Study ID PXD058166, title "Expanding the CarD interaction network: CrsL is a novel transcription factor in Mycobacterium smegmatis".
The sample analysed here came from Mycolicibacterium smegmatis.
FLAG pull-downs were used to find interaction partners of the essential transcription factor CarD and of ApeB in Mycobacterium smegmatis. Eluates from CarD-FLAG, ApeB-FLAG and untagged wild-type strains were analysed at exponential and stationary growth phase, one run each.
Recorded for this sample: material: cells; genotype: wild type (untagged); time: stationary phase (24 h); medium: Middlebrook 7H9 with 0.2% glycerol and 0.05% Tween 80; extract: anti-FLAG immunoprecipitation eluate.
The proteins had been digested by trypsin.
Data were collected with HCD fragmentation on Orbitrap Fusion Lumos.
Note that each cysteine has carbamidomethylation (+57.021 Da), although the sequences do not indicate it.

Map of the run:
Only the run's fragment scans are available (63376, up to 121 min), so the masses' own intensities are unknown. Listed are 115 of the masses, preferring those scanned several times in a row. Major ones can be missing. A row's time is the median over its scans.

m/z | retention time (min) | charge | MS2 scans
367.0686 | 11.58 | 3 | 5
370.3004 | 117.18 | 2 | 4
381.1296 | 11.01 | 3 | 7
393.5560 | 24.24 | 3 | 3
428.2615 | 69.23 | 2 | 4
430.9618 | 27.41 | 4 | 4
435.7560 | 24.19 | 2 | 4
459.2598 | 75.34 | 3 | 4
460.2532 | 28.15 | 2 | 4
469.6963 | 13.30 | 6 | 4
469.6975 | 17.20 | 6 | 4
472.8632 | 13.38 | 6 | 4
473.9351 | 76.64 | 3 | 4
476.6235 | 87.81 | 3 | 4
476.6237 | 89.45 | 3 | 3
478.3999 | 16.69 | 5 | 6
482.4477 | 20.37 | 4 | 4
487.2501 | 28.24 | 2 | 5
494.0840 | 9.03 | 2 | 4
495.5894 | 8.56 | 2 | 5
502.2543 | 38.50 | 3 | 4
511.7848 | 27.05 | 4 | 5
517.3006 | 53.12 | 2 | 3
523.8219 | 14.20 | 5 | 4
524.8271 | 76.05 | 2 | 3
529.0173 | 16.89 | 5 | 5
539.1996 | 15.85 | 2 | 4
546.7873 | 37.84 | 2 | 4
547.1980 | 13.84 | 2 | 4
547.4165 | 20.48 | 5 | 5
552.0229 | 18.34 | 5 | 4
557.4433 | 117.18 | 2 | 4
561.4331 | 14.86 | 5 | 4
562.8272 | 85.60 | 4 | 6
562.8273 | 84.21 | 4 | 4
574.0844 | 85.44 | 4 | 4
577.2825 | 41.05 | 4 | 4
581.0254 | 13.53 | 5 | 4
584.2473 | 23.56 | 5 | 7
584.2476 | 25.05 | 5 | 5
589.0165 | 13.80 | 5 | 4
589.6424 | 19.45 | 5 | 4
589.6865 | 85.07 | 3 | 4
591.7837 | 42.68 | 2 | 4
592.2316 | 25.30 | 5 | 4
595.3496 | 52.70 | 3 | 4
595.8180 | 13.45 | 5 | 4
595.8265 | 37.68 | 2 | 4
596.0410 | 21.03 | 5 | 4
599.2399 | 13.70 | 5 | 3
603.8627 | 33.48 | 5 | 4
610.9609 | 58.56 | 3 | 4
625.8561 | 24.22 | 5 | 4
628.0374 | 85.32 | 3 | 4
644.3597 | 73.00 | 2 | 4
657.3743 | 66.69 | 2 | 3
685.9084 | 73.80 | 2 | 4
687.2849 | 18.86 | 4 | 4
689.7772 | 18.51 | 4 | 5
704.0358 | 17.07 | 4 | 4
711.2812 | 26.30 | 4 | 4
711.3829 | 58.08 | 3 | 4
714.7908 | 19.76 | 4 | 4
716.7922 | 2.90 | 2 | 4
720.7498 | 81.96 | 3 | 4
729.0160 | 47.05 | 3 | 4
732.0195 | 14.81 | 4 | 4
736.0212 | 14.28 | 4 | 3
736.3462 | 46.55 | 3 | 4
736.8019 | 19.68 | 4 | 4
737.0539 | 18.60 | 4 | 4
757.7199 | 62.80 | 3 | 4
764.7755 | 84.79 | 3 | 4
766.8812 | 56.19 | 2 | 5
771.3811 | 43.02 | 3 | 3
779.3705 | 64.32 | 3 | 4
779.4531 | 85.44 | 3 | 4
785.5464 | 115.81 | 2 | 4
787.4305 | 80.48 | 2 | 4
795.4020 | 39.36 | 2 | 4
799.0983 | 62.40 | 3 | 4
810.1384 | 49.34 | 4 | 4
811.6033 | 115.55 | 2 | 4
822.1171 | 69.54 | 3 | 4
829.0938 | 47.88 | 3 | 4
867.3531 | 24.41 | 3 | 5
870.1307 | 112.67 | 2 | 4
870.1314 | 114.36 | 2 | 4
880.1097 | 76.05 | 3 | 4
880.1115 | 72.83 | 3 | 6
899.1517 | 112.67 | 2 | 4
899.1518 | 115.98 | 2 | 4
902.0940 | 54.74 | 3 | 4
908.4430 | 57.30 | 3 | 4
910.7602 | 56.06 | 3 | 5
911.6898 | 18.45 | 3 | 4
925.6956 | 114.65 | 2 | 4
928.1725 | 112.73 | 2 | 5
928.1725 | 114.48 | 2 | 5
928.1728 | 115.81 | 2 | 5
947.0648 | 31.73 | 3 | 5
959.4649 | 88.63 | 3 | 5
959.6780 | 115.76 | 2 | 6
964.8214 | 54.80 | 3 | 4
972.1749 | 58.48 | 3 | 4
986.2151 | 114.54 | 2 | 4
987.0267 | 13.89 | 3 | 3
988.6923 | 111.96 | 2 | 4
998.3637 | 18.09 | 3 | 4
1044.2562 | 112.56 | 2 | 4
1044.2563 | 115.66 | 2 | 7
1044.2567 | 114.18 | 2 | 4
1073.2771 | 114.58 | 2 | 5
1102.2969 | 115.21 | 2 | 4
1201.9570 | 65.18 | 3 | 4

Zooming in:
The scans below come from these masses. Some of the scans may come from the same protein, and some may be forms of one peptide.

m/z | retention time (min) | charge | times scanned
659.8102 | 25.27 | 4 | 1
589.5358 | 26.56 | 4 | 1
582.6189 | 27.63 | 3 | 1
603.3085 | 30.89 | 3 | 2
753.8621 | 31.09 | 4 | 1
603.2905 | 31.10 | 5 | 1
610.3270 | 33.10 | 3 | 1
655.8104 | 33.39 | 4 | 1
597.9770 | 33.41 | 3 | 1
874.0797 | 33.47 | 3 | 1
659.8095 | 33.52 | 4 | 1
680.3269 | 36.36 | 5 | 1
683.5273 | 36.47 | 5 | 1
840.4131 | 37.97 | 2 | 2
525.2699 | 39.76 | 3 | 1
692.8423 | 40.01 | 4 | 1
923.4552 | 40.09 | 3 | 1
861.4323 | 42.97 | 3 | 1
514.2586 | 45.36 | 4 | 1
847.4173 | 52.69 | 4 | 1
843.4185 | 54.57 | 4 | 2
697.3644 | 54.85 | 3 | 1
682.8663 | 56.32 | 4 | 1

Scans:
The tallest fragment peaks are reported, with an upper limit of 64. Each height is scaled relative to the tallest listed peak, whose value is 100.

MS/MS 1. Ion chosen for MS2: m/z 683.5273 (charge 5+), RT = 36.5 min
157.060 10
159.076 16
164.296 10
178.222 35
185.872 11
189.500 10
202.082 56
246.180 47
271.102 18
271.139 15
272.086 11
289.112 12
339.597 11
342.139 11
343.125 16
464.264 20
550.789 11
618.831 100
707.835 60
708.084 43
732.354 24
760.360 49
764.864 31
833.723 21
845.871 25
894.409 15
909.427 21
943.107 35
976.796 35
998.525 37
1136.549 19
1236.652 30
Ion assignments: y2 = 246.180, y8^2 = 464.264, y11 = 1236.652, y11^2 = 618.831, y23^3 = 909.427, y24^3 = 943.107, b2 = 202.082, b3 = 289.112, b3-18 = 271.102, b3-17 = 272.086, b4-18 = 342.139, b4-17 = 343.125, int. SA = 159.076
Top hit: SNSAQVTDIEQNKTDFM[+15.9949]HDPPDADRLPEVK
Confidence: low, 60%
Close rivals: other, low, 40%

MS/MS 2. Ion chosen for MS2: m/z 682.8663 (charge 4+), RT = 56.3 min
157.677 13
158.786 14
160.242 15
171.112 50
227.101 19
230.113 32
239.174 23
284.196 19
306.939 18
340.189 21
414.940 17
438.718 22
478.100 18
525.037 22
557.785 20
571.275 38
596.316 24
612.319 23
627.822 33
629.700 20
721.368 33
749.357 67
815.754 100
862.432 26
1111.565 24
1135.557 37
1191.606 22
Ion assignments: y6 = 721.368, y10 = 1191.606, y10^2 = 596.316, y21^3 = 815.754, b2 = 171.112, b3 = 284.196, int. IPE = 340.189
Top hit: VAIPELDAKMNELLTQQLTDETKK
Confidence: low, 60%
Close rivals: other, low, 40%

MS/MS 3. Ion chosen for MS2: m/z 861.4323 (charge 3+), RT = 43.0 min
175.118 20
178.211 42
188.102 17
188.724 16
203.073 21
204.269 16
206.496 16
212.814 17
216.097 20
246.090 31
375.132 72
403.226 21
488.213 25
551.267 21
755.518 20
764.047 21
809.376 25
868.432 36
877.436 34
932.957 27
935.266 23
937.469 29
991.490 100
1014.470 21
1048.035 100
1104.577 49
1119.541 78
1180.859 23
Ion assignments: y1 = 175.118, y3 = 403.226, y7 = 809.376, y8 = 937.469, y17^2 = 991.490, y18^2 = 1048.035, y19^2 = 1104.577, b2 = 246.090, b3 = 375.132, b4 = 488.213, y15-17^2 = 868.432
Top hit: MNELLTQQLTDETKKGYADLDR
Confidence: fairly high, 90%

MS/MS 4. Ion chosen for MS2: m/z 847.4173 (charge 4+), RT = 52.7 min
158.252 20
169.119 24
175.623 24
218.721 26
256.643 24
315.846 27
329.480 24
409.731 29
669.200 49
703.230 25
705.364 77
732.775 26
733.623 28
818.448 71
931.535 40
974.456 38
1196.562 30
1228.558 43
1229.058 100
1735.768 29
Ion assignments: y9 = 974.456, y22^2 = 1228.558, b6 = 705.364, b7 = 818.448, b7^2 = 409.731, b8 = 931.535, y22-64^2 = 1196.562, y22^2 M+1 = 1229.058
Top hit: LHPTQQILPPGMPGYEEFTLYPGPDM[+15.9949]DKAK
Confidence: low, 60%
Close rivals: other, low, 40%

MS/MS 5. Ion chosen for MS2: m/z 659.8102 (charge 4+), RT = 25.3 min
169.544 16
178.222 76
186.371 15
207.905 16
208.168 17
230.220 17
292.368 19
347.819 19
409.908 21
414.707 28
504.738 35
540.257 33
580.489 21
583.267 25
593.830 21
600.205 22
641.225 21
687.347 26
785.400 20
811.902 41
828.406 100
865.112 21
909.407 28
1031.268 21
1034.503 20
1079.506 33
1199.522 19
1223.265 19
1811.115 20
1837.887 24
Ion assignments: y8 = 828.406, y8^2 = 414.707, b9 = 909.407, b10^2 = 504.738, b11 = 1079.506, b11^2 = 540.257, int. PGLAED = 583.267
Top hit: HAKGEEGAEVAPGLAEDM[+15.9949]PEVSPDGK
Confidence: low, 60%
Close rivals: other, low, 40%

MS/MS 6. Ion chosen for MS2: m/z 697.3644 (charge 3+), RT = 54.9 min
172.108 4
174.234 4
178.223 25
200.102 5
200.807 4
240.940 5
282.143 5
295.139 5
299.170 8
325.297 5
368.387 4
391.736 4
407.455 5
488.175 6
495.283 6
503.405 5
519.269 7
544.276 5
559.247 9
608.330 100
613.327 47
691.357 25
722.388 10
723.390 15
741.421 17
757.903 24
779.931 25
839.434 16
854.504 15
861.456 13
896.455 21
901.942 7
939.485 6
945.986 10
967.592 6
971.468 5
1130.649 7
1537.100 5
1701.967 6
Ion assignments: y9^2 = 495.283, y11^2 = 608.330, y13^2 = 722.388, y14^2 = 757.903, y15^2 = 839.434, y16^2 = 896.455, y17^2 = 945.986, b2 = 200.102, b3 = 299.170, b3-17 = 282.143, b5-17 = 559.247, a2 = 172.108, precursor-18^3 = 691.357
Top hit: QAVNYAIDPEALNRVFGGR
Confidence: fairly high, 90%

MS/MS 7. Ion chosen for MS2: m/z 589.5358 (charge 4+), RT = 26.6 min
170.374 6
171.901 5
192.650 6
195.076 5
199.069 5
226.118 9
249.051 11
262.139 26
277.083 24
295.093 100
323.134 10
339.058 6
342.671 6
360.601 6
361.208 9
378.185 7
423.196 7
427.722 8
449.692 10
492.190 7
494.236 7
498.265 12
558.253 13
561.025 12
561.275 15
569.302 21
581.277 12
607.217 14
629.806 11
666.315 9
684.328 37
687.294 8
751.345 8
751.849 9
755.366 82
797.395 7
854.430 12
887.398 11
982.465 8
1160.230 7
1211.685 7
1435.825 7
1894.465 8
Ion assignments: y2 = 262.139, y3 = 361.208, y4 = 498.265, y5 = 569.302, y6 = 684.328, y6^2 = 342.671, y7 = 755.366, y7^2 = 378.185, y8 = 854.430, y8^2 = 427.722, y21^4 = 561.025, b14^2 = 751.345, y6-18 = 666.315, b2-17 = 195.076, b3-17 = 323.134, b7-18 = 797.395, int. PQ = 226.118, int. DAHV = 423.196, y21^4 M+1 = 561.275, b14^2 M+1 = 751.849
Top hit: NPQFQTVKDAGADEVADAHVDK
Confidence: fairly high, 90%

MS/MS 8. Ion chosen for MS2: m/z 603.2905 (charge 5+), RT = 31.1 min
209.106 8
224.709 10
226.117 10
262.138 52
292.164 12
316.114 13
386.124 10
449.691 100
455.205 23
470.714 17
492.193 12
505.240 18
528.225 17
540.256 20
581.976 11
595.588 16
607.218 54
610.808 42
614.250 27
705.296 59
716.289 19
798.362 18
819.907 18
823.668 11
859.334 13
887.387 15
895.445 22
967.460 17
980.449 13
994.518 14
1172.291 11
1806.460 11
Ion assignments: y8 = 895.445, y9 = 994.518, y11^2 = 610.808, y14^2 = 798.362, y18^2 = 967.460, b9^2 = 455.205, b11^2 = 540.256, y2-18 = 292.164, int. APG = 226.117, int. GEE = 316.114
Top hit: HAKGEEGAEVAPGLAEDMPEVSPDGKTYK
Confidence: fairly high, 90%

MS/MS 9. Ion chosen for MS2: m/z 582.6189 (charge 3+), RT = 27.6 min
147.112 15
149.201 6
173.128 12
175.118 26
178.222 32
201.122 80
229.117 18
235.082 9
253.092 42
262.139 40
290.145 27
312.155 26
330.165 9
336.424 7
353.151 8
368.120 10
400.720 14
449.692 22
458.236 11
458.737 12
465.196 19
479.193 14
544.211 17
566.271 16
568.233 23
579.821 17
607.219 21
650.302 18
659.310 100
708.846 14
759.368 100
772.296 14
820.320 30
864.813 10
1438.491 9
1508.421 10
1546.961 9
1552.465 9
Ion assignments: y1 = 175.118, y6^2 = 400.720, y7^2 = 458.236, y9^2 = 566.271, y10^2 = 659.310, y11^2 = 708.846, y12^2 = 759.368, b2 = 229.117, b3 = 330.165, y10-18^2 = 650.302, b3-18 = 312.155, a2 = 201.122, y7^2 M+1 = 458.737
Top hit: DITVWTDDEPDRKR
Confidence: high, 99%

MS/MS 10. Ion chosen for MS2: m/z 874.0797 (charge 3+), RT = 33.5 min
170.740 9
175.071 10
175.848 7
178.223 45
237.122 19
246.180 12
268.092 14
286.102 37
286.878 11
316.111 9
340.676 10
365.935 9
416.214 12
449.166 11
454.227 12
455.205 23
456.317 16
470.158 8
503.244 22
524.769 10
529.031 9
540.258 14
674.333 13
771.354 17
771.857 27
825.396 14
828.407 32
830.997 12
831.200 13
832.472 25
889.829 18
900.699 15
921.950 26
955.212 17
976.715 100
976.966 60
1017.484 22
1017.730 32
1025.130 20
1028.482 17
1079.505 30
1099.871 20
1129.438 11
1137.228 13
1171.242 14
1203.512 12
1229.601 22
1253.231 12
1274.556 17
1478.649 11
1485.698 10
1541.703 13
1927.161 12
Compared with scan 8, the neutral mass is about 392.20 Da lighter. The peaks in common include scan 8's b9^2 and b11^2. Moved by the same mass, divided by the ion's charge: that scan's y8 to 503.244 (y5 here), y18^2 to 771.354 (y15^2 here).
Ion assignments: y4 = 416.214, y5 = 503.244, y8 = 828.407, y11 = 1203.512, y12 = 1274.556, y15 = 1541.703, y15^2 = 771.354, b9^2 = 455.205, b11 = 1079.505, b11^2 = 540.258, y15^2 M+1 = 771.857
Top hit: HAKGEEGAEVAPGLAEDMPEVSPDGK
Confidence: fairly high, 90%

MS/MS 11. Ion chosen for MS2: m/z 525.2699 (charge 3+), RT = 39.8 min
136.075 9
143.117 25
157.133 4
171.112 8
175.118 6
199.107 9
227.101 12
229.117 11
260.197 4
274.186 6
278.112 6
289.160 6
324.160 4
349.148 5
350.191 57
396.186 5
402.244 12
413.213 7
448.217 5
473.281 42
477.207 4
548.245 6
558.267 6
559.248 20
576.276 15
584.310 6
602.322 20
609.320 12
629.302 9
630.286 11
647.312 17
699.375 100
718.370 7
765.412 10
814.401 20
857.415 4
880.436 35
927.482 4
Ion assignments: y1 = 175.118, y2 = 289.160, y3 = 402.244, y4 = 473.281, y5 = 602.322, y6 = 699.375, y6^2 = 350.191, y7 = 814.401, y8 = 927.482, b4 = 413.213, b5 = 576.276, b6 = 647.312, y5-18 = 584.310, b4-17 = 396.186, b5-18 = 558.267, b5-17 = 559.248, b6-18 = 629.302, b6-17 = 630.286, b8-18 = 857.415, int. AV-28 = 143.117, int. AV = 171.112, int. PE-28 = 199.107, int. PE = 227.101, int. ID = 229.117, int. NY = 278.112, int. NYA = 349.148, int. AVNY = 448.217, Y immonium = 136.075
Top hit: QAVNYAIDPEALNR
Confidence: high, 99%

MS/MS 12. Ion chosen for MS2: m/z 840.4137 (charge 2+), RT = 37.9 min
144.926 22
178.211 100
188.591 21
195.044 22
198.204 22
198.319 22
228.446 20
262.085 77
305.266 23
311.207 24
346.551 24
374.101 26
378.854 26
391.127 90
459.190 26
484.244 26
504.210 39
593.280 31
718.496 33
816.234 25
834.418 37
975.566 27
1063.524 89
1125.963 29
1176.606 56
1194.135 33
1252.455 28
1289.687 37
Ion assignments: y5 = 593.280, y7 = 834.418, y9 = 1063.524, y10 = 1176.606, y11 = 1289.687, b2 = 262.085, b3 = 391.127, b4 = 504.210, b3-17 = 374.101
Top hit: M[+15.9949]NELLTQQLTDETK
Confidence: fairly high, 90%

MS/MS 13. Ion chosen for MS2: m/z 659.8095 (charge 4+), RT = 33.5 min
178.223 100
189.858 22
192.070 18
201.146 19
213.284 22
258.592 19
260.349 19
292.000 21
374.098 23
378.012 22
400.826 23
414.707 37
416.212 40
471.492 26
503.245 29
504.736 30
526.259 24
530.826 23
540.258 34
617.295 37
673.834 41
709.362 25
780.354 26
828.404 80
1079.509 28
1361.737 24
Relative to scan 10, this peptide measures about 15.99 Da heavier. Shared peaks include scan 10's b11, b11^2, y4, y5 and y8.
Ion assignments: y4 = 416.212, y5 = 503.245, y8 = 828.404, y8^2 = 414.707, b8 = 780.354, b10^2 = 504.736, b11 = 1079.509, b11^2 = 540.258, b13^2 = 617.295, b14^2 = 673.834, b15^2 = 709.362
Top hit: HAKGEEGAEVAPGLAEDM[+15.9949]PEVSPDGK
Confidence: fairly high, 90%

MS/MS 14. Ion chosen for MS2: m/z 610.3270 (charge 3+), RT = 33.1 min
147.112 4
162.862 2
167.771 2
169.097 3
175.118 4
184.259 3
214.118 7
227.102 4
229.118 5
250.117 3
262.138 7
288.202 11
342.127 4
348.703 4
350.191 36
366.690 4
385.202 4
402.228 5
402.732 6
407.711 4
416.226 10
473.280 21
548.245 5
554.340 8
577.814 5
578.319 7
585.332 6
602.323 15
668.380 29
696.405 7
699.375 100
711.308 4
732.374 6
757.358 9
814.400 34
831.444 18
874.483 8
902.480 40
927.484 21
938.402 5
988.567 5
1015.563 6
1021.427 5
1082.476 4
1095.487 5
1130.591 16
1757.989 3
Relative to scan 11, this peptide measures about 255.17 Da heavier. The peaks in common include scan 11's y1, y4, y5, y6, y6^2, y7 and y8. Moved by the same mass: that scan's b4 to 668.380 (b6 here), b5 to 831.444 (b7 here), b6 to 902.480 (b8 here).
Ion assignments: y1 = 175.118, y4 = 473.280, y5 = 602.323, y6 = 699.375, y6^2 = 350.191, y7 = 814.400, y8 = 927.484, b5 = 554.340, b6 = 668.380, b7 = 831.444, b7^2 = 416.226, b8 = 902.480, b9 = 1015.563, b10 = 1130.591, a8 = 874.483, int. VN = 214.118, int. PE = 227.102, int. ID = 229.118, int. DPE = 342.127
Top hit: VRQAVNYAIDPEALNR
Confidence: high, 99%

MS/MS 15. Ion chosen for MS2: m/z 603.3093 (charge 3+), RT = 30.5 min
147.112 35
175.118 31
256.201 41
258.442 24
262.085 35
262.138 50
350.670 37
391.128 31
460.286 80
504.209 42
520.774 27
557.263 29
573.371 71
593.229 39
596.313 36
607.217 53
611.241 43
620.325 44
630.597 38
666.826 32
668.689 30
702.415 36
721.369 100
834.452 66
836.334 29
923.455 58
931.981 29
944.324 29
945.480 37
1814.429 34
Against scan 12, the neutral mass is about 128.09 Da heavier. Shared peaks include that scan's b2, b3 and b4. Shifted by that mass: that scan's y5 to 721.369 (y6 here).
Ion assignments: y1 = 147.112, y5 = 620.325, y6 = 721.369, y7 = 834.452, y10^2 = 596.313, b2 = 262.085, b3 = 391.128, b4 = 504.209, y8-17 = 945.480
Top hit: M[+15.9949]NELLTQQLTDETKK
Confidence: high, 99%

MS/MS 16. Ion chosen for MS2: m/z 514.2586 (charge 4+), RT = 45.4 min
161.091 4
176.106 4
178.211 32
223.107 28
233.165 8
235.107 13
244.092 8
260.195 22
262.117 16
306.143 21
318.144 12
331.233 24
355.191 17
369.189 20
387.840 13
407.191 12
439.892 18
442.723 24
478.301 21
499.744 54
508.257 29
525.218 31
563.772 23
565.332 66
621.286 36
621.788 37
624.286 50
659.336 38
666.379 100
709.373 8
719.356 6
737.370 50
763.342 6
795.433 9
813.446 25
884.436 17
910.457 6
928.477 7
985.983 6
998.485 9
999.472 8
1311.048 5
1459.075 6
Ion assignments: y2 = 260.195, y3 = 331.233, y4 = 478.301, y5 = 565.332, y6 = 666.379, y7 = 813.446, y8 = 928.477, b4 = 525.218, b5 = 624.286, b6 = 737.370, b6^2 = 369.189, b7 = 884.436, b7^2 = 442.723, b8 = 998.485, b8^2 = 499.744, b9^2 = 563.772, b10^2 = 621.286, y7-18 = 795.433, y8-18 = 910.457, b6-18 = 719.356, a2 = 223.107, a6 = 709.373, int. SF = 235.107, int. QD = 244.092, int. FN = 262.117, int. SFA = 306.143, int. TSFA = 407.191, b10^2 M+1 = 621.788
Top hit: SYHHVLFNQDFTSFALK
Confidence: high, 99%

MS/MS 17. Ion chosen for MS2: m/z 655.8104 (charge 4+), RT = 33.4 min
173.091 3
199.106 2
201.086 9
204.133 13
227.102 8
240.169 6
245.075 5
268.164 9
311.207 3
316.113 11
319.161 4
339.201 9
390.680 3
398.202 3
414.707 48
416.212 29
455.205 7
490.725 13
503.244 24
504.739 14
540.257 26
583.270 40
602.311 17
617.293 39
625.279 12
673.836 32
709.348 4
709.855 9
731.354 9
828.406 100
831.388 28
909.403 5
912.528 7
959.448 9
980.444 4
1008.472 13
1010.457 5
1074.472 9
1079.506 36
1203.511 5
Same neutral mass as scan 10, at another charge and at about the same time. Shared peaks include scan 10's b9^2, b11, b11^2, y4, y5, y8 and y11.
Ion assignments: y2 = 204.133, y3 = 319.161, y4 = 416.212, y5 = 503.244, y6 = 602.311, y7 = 731.354, y8 = 828.406, y8^2 = 414.707, y9 = 959.448, y10 = 1074.472, y11 = 1203.511, b8^2 = 390.680, b9 = 909.403, b9^2 = 455.205, b10 = 1008.472, b10^2 = 504.739, b11 = 1079.506, b11^2 = 540.257, b13^2 = 617.293, b14^2 = 673.836, b15^2 = 709.348, b17^2 = 831.388, y4-18 = 398.202, int. AE-28 = 173.091, int. PE-28 = 199.106, int. AE = 201.086, int. PE = 227.102, int. ED = 245.075, int. VAP = 268.164, int. GEE = 316.113, int. APGL = 339.201, int. PGLAED = 583.270, int. PEVSPD = 625.279
Top hit: HAKGEEGAEVAPGLAEDMPEVSPDGK
Confidence: high, 99%

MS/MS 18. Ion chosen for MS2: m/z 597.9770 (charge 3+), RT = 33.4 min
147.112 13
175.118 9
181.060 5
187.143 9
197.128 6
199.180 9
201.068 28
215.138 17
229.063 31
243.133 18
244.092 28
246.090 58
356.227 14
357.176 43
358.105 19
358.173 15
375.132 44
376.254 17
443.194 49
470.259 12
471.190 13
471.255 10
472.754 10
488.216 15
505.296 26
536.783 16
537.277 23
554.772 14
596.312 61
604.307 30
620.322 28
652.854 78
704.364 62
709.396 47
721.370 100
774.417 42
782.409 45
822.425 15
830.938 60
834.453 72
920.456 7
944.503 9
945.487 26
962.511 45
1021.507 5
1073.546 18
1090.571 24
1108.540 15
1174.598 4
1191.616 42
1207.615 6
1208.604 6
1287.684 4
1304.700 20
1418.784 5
Against scan 15, this peptide measures about 16.00 Da lighter. The peaks in common include scan 15's y1, y5, y6, y7 and y10^2. Moved by the same mass: that scan's b2 to 246.090, b3 to 375.132, b4 to 488.216.
Ion assignments: y1 = 147.112, y3 = 376.254, y4 = 505.296, y5 = 620.322, y6 = 721.370, y7 = 834.453, y8 = 962.511, y9 = 1090.571, y10 = 1191.616, y10^2 = 596.312, y11 = 1304.700, y11^2 = 652.854, y12^2 = 709.396, y14^2 = 830.938, b2 = 246.090, b3 = 375.132, b4 = 488.216, y8-18 = 944.503, y8-17 = 945.487, y8-18^2 = 472.754, y9-17 = 1073.546, y9-18^2 = 536.783, y9-17^2 = 537.277, y10-17 = 1174.598, y11-17 = 1287.684, y14-17^2 = 822.425, b2-17 = 229.063, b3-17 = 358.105, b4-17 = 471.190, int. LT-28 = 187.143, int. LT-18 = 197.128, int. LT = 215.138, int. EL = 243.133, int. NE = 244.092, int. NEL = 357.176, int. TQQ = 358.173, int. NELL = 470.259, int. LTQQ = 471.255
Top hit: MNELLTQQLTDETKK
Confidence: high, 99%

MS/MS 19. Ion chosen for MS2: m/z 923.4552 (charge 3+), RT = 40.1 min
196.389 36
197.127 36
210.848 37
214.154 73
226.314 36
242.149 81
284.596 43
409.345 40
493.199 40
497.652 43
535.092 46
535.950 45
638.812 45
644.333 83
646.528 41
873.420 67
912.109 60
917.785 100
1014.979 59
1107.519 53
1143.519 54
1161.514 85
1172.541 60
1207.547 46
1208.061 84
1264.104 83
Ion assignments: y5 = 644.333, y9 = 1161.514, y14^2 = 873.420, y17^2 = 1014.979, y19^2 = 1107.519, y21^2 = 1207.547, y22^2 = 1264.104, b2 = 242.149, b12-18^2 = 638.812, a2 = 214.154, precursor-17^3 = 917.785
Top hit: QLIAEANPADRDITVWTDDEPDRK
Confidence: fairly high, 90%

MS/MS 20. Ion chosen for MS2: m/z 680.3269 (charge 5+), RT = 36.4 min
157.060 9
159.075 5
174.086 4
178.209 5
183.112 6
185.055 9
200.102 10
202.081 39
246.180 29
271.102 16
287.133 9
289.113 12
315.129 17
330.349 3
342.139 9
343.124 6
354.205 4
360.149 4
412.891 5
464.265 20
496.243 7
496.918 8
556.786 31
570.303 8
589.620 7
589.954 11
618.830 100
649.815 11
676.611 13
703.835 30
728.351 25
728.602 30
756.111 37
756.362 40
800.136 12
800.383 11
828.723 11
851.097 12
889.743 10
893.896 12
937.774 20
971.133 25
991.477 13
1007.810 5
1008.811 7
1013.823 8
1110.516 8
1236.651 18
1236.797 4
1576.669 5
Ion assignments: y2 = 246.180, y8^2 = 464.265, y10^2 = 570.303, y11 = 1236.651, y11^2 = 618.830, y11^3 = 412.891, y13^3 = 496.918, y15^3 = 589.620, y24^3 = 937.774, b2 = 202.081, b3 = 289.113, b4 = 360.149, b2-17 = 185.055, b3-18 = 271.102, b4-18 = 342.139, b4-17 = 343.124, a2 = 174.086, int. SA = 159.075, int. AQ = 200.102, int. SAQ = 287.133, y15^3 M+1 = 589.954
Top hit: SNSAQVTDIEQNKTDFMHDPPDADRLPEVK
Confidence: fairly high, 90%

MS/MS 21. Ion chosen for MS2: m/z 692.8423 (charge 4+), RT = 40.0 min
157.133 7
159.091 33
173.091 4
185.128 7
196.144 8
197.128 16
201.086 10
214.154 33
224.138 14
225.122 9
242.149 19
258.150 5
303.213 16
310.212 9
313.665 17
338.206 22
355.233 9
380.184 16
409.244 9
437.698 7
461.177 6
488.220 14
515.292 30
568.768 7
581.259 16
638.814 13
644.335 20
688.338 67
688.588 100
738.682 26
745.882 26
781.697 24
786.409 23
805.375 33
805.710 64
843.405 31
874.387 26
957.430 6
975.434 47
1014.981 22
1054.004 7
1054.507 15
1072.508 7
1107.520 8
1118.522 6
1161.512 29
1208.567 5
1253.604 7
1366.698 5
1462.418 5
Same neutral mass as scan 19, at another charge and at about the same time. The peaks in common include scan 19's b2, y5, y9, y17^2 and y19^2.
Ion assignments: y2 = 303.213, y4 = 515.292, y4^2 = 258.150, y5 = 644.335, y6^2 = 380.184, y7 = 874.387, y7^2 = 437.698, y8 = 975.434, y8^2 = 488.220, y9 = 1161.512, y9^2 = 581.259, y17^2 = 1014.981, y19^2 = 1107.520, y19^3 = 738.682, y20^3 = 781.697, y21^3 = 805.375, b2 = 242.149, b3 = 355.233, y5-18^2 = 313.665, y8-18 = 957.430, b2-18 = 224.138, b2-17 = 225.122, b3-17 = 338.206, b4-17 = 409.244, b12-18^2 = 638.814, b14-18^2 = 745.882, b19-18^2 = 1054.004, b20-18^2 = 1118.522, a2 = 214.154, precursor-18^4 = 688.338, precursor-17^4 = 688.588, int. IA-28 = 157.133, int. AE-28 = 173.091, int. IA = 185.128, int. AE = 201.086, W immonium = 159.091, y21^3 M+1 = 805.710, b19-18^2 M+1 = 1054.507
Top hit: QLIAEANPADRDITVWTDDEPDRK
Confidence: high, 99%

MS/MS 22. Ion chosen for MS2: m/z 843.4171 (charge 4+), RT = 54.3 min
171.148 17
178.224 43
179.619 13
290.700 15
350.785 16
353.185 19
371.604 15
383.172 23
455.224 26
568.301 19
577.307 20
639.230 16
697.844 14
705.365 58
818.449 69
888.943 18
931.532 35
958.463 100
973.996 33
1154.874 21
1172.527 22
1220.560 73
Ion assignments: y9 = 958.463, y22^2 = 1220.560, b5 = 577.307, b6 = 705.365, b6^2 = 353.185, b7 = 818.449, b8 = 931.532, int. PPGM = 383.172, int. PTQQ = 455.224
Top hit: LHPTQQILPPGMPGYEEFTLYPGPDMDKAK
Confidence: low, 60%
Close rivals: other, low, 40%

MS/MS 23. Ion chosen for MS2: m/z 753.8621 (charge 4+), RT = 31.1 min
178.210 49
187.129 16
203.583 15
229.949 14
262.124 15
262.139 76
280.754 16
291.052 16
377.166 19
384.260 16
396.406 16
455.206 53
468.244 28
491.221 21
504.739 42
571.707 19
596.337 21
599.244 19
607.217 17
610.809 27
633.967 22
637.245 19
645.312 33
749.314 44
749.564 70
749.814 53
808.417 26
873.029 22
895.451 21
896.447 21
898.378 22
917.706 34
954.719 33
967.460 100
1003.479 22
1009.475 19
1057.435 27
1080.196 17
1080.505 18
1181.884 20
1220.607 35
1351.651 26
Same neutral mass as scan 8, in a different charge state and at about the same time. The peaks in common include scan 8's b9^2, y8, y11^2 and y18^2.
Ion assignments: y5 = 596.337, y7 = 808.417, y8 = 895.451, y11 = 1220.607, y11^2 = 610.809, y12 = 1351.651, y18^2 = 967.460, y18^3 = 645.312, b9^2 = 455.206, b10^2 = 504.739, int. PGLAE = 468.244, y8 M+1 = 896.447
Top hit: HAKGEEGAEVAPGLAEDMPEVSPDGKTYK
Confidence: fairly high, 90%

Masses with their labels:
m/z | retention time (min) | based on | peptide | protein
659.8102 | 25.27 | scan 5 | HAKGEEGAEVAPGLAEDM[+15.9949]PEVSPDGK (uncertain) | Extracellular solute-binding protein, family protein 5, putative (A0QQ65), if the peptide is right
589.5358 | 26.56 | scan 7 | NPQFQTVKDAGADEVADAHVDK | Extracellular solute-binding protein, family protein 5, putative (A0QQ65)
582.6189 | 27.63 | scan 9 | DITVWTDDEPDRKR | Extracellular solute-binding protein, family protein 5, putative (A0QQ65)
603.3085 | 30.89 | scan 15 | M[+15.9949]NELLTQQLTDETKK | Extracellular solute-binding protein, family protein 5, putative (A0QQ65)
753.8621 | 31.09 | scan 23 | HAKGEEGAEVAPGLAEDMPEVSPDGKTYK | Extracellular solute-binding protein, family protein 5, putative (A0QQ65)
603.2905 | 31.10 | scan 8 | HAKGEEGAEVAPGLAEDMPEVSPDGKTYK | Extracellular solute-binding protein, family protein 5, putative (A0QQ65)
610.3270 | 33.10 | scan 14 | VRQAVNYAIDPEALNR | Extracellular solute-binding protein, family protein 5, putative (A0QQ65)
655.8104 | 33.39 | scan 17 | HAKGEEGAEVAPGLAEDMPEVSPDGK | Extracellular solute-binding protein, family protein 5, putative (A0QQ65)
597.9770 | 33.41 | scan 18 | MNELLTQQLTDETKK | Extracellular solute-binding protein, family protein 5, putative (A0QQ65)
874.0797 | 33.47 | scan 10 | HAKGEEGAEVAPGLAEDMPEVSPDGK | Extracellular solute-binding protein, family protein 5, putative (A0QQ65)
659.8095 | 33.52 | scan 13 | HAKGEEGAEVAPGLAEDM[+15.9949]PEVSPDGK | Extracellular solute-binding protein, family protein 5, putative (A0QQ65)
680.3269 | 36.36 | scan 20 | SNSAQVTDIEQNKTDFMHDPPDADRLPEVK | Extracellular solute-binding protein, family protein 5, putative (A0QQ65)
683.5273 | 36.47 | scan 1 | SNSAQVTDIEQNKTDFM[+15.9949]HDPPDADRLPEVK (uncertain) | Extracellular solute-binding protein, family protein 5, putative (A0QQ65), if the peptide is right
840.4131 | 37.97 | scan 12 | M[+15.9949]NELLTQQLTDETK | Extracellular solute-binding protein, family protein 5, putative (A0QQ65)
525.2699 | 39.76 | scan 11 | QAVNYAIDPEALNR | Extracellular solute-binding protein, family protein 5, putative (A0QQ65)
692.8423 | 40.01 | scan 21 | QLIAEANPADRDITVWTDDEPDRK | Extracellular solute-binding protein, family protein 5, putative (A0QQ65)
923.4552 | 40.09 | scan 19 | QLIAEANPADRDITVWTDDEPDRK | Extracellular solute-binding protein, family protein 5, putative (A0QQ65)
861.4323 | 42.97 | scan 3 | MNELLTQQLTDETKKGYADLDR | Extracellular solute-binding protein, family protein 5, putative (A0QQ65)
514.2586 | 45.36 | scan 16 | SYHHVLFNQDFTSFALK | Extracellular solute-binding protein, family protein 5, putative (A0QQ65)
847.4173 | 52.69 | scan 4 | LHPTQQILPPGMPGYEEFTLYPGPDM[+15.9949]DKAK (uncertain) | Extracellular solute-binding protein, family protein 5, putative (A0QQ65), if the peptide is right
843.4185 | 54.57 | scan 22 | LHPTQQILPPGMPGYEEFTLYPGPDMDKAK (uncertain) | Extracellular solute-binding protein, family protein 5, putative (A0QQ65), if the peptide is right
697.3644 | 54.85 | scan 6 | QAVNYAIDPEALNRVFGGR | Extracellular solute-binding protein, family protein 5, putative (A0QQ65)
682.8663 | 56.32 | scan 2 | VAIPELDAKMNELLTQQLTDETKK (uncertain) | Extracellular solute-binding protein, family protein 5, putative (A0QQ65), if the peptide is right

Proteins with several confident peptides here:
- Scans 3, 6, 7, 8, 9, 10, 11, 12, 13, 14, 15, 16, 17, 18, 19, 20, 21 and 23: 13 peptides of Extracellular solute-binding protein, family protein 5, putative (MSMEG_0643, A0QQ65). These scans cover residues 80-108, 235-256, 264-293, 325-345, 376-400, 485-506 and 535-551 of its 551 residues. Scans 1, 2, 4, 5 and 22 may belong here too.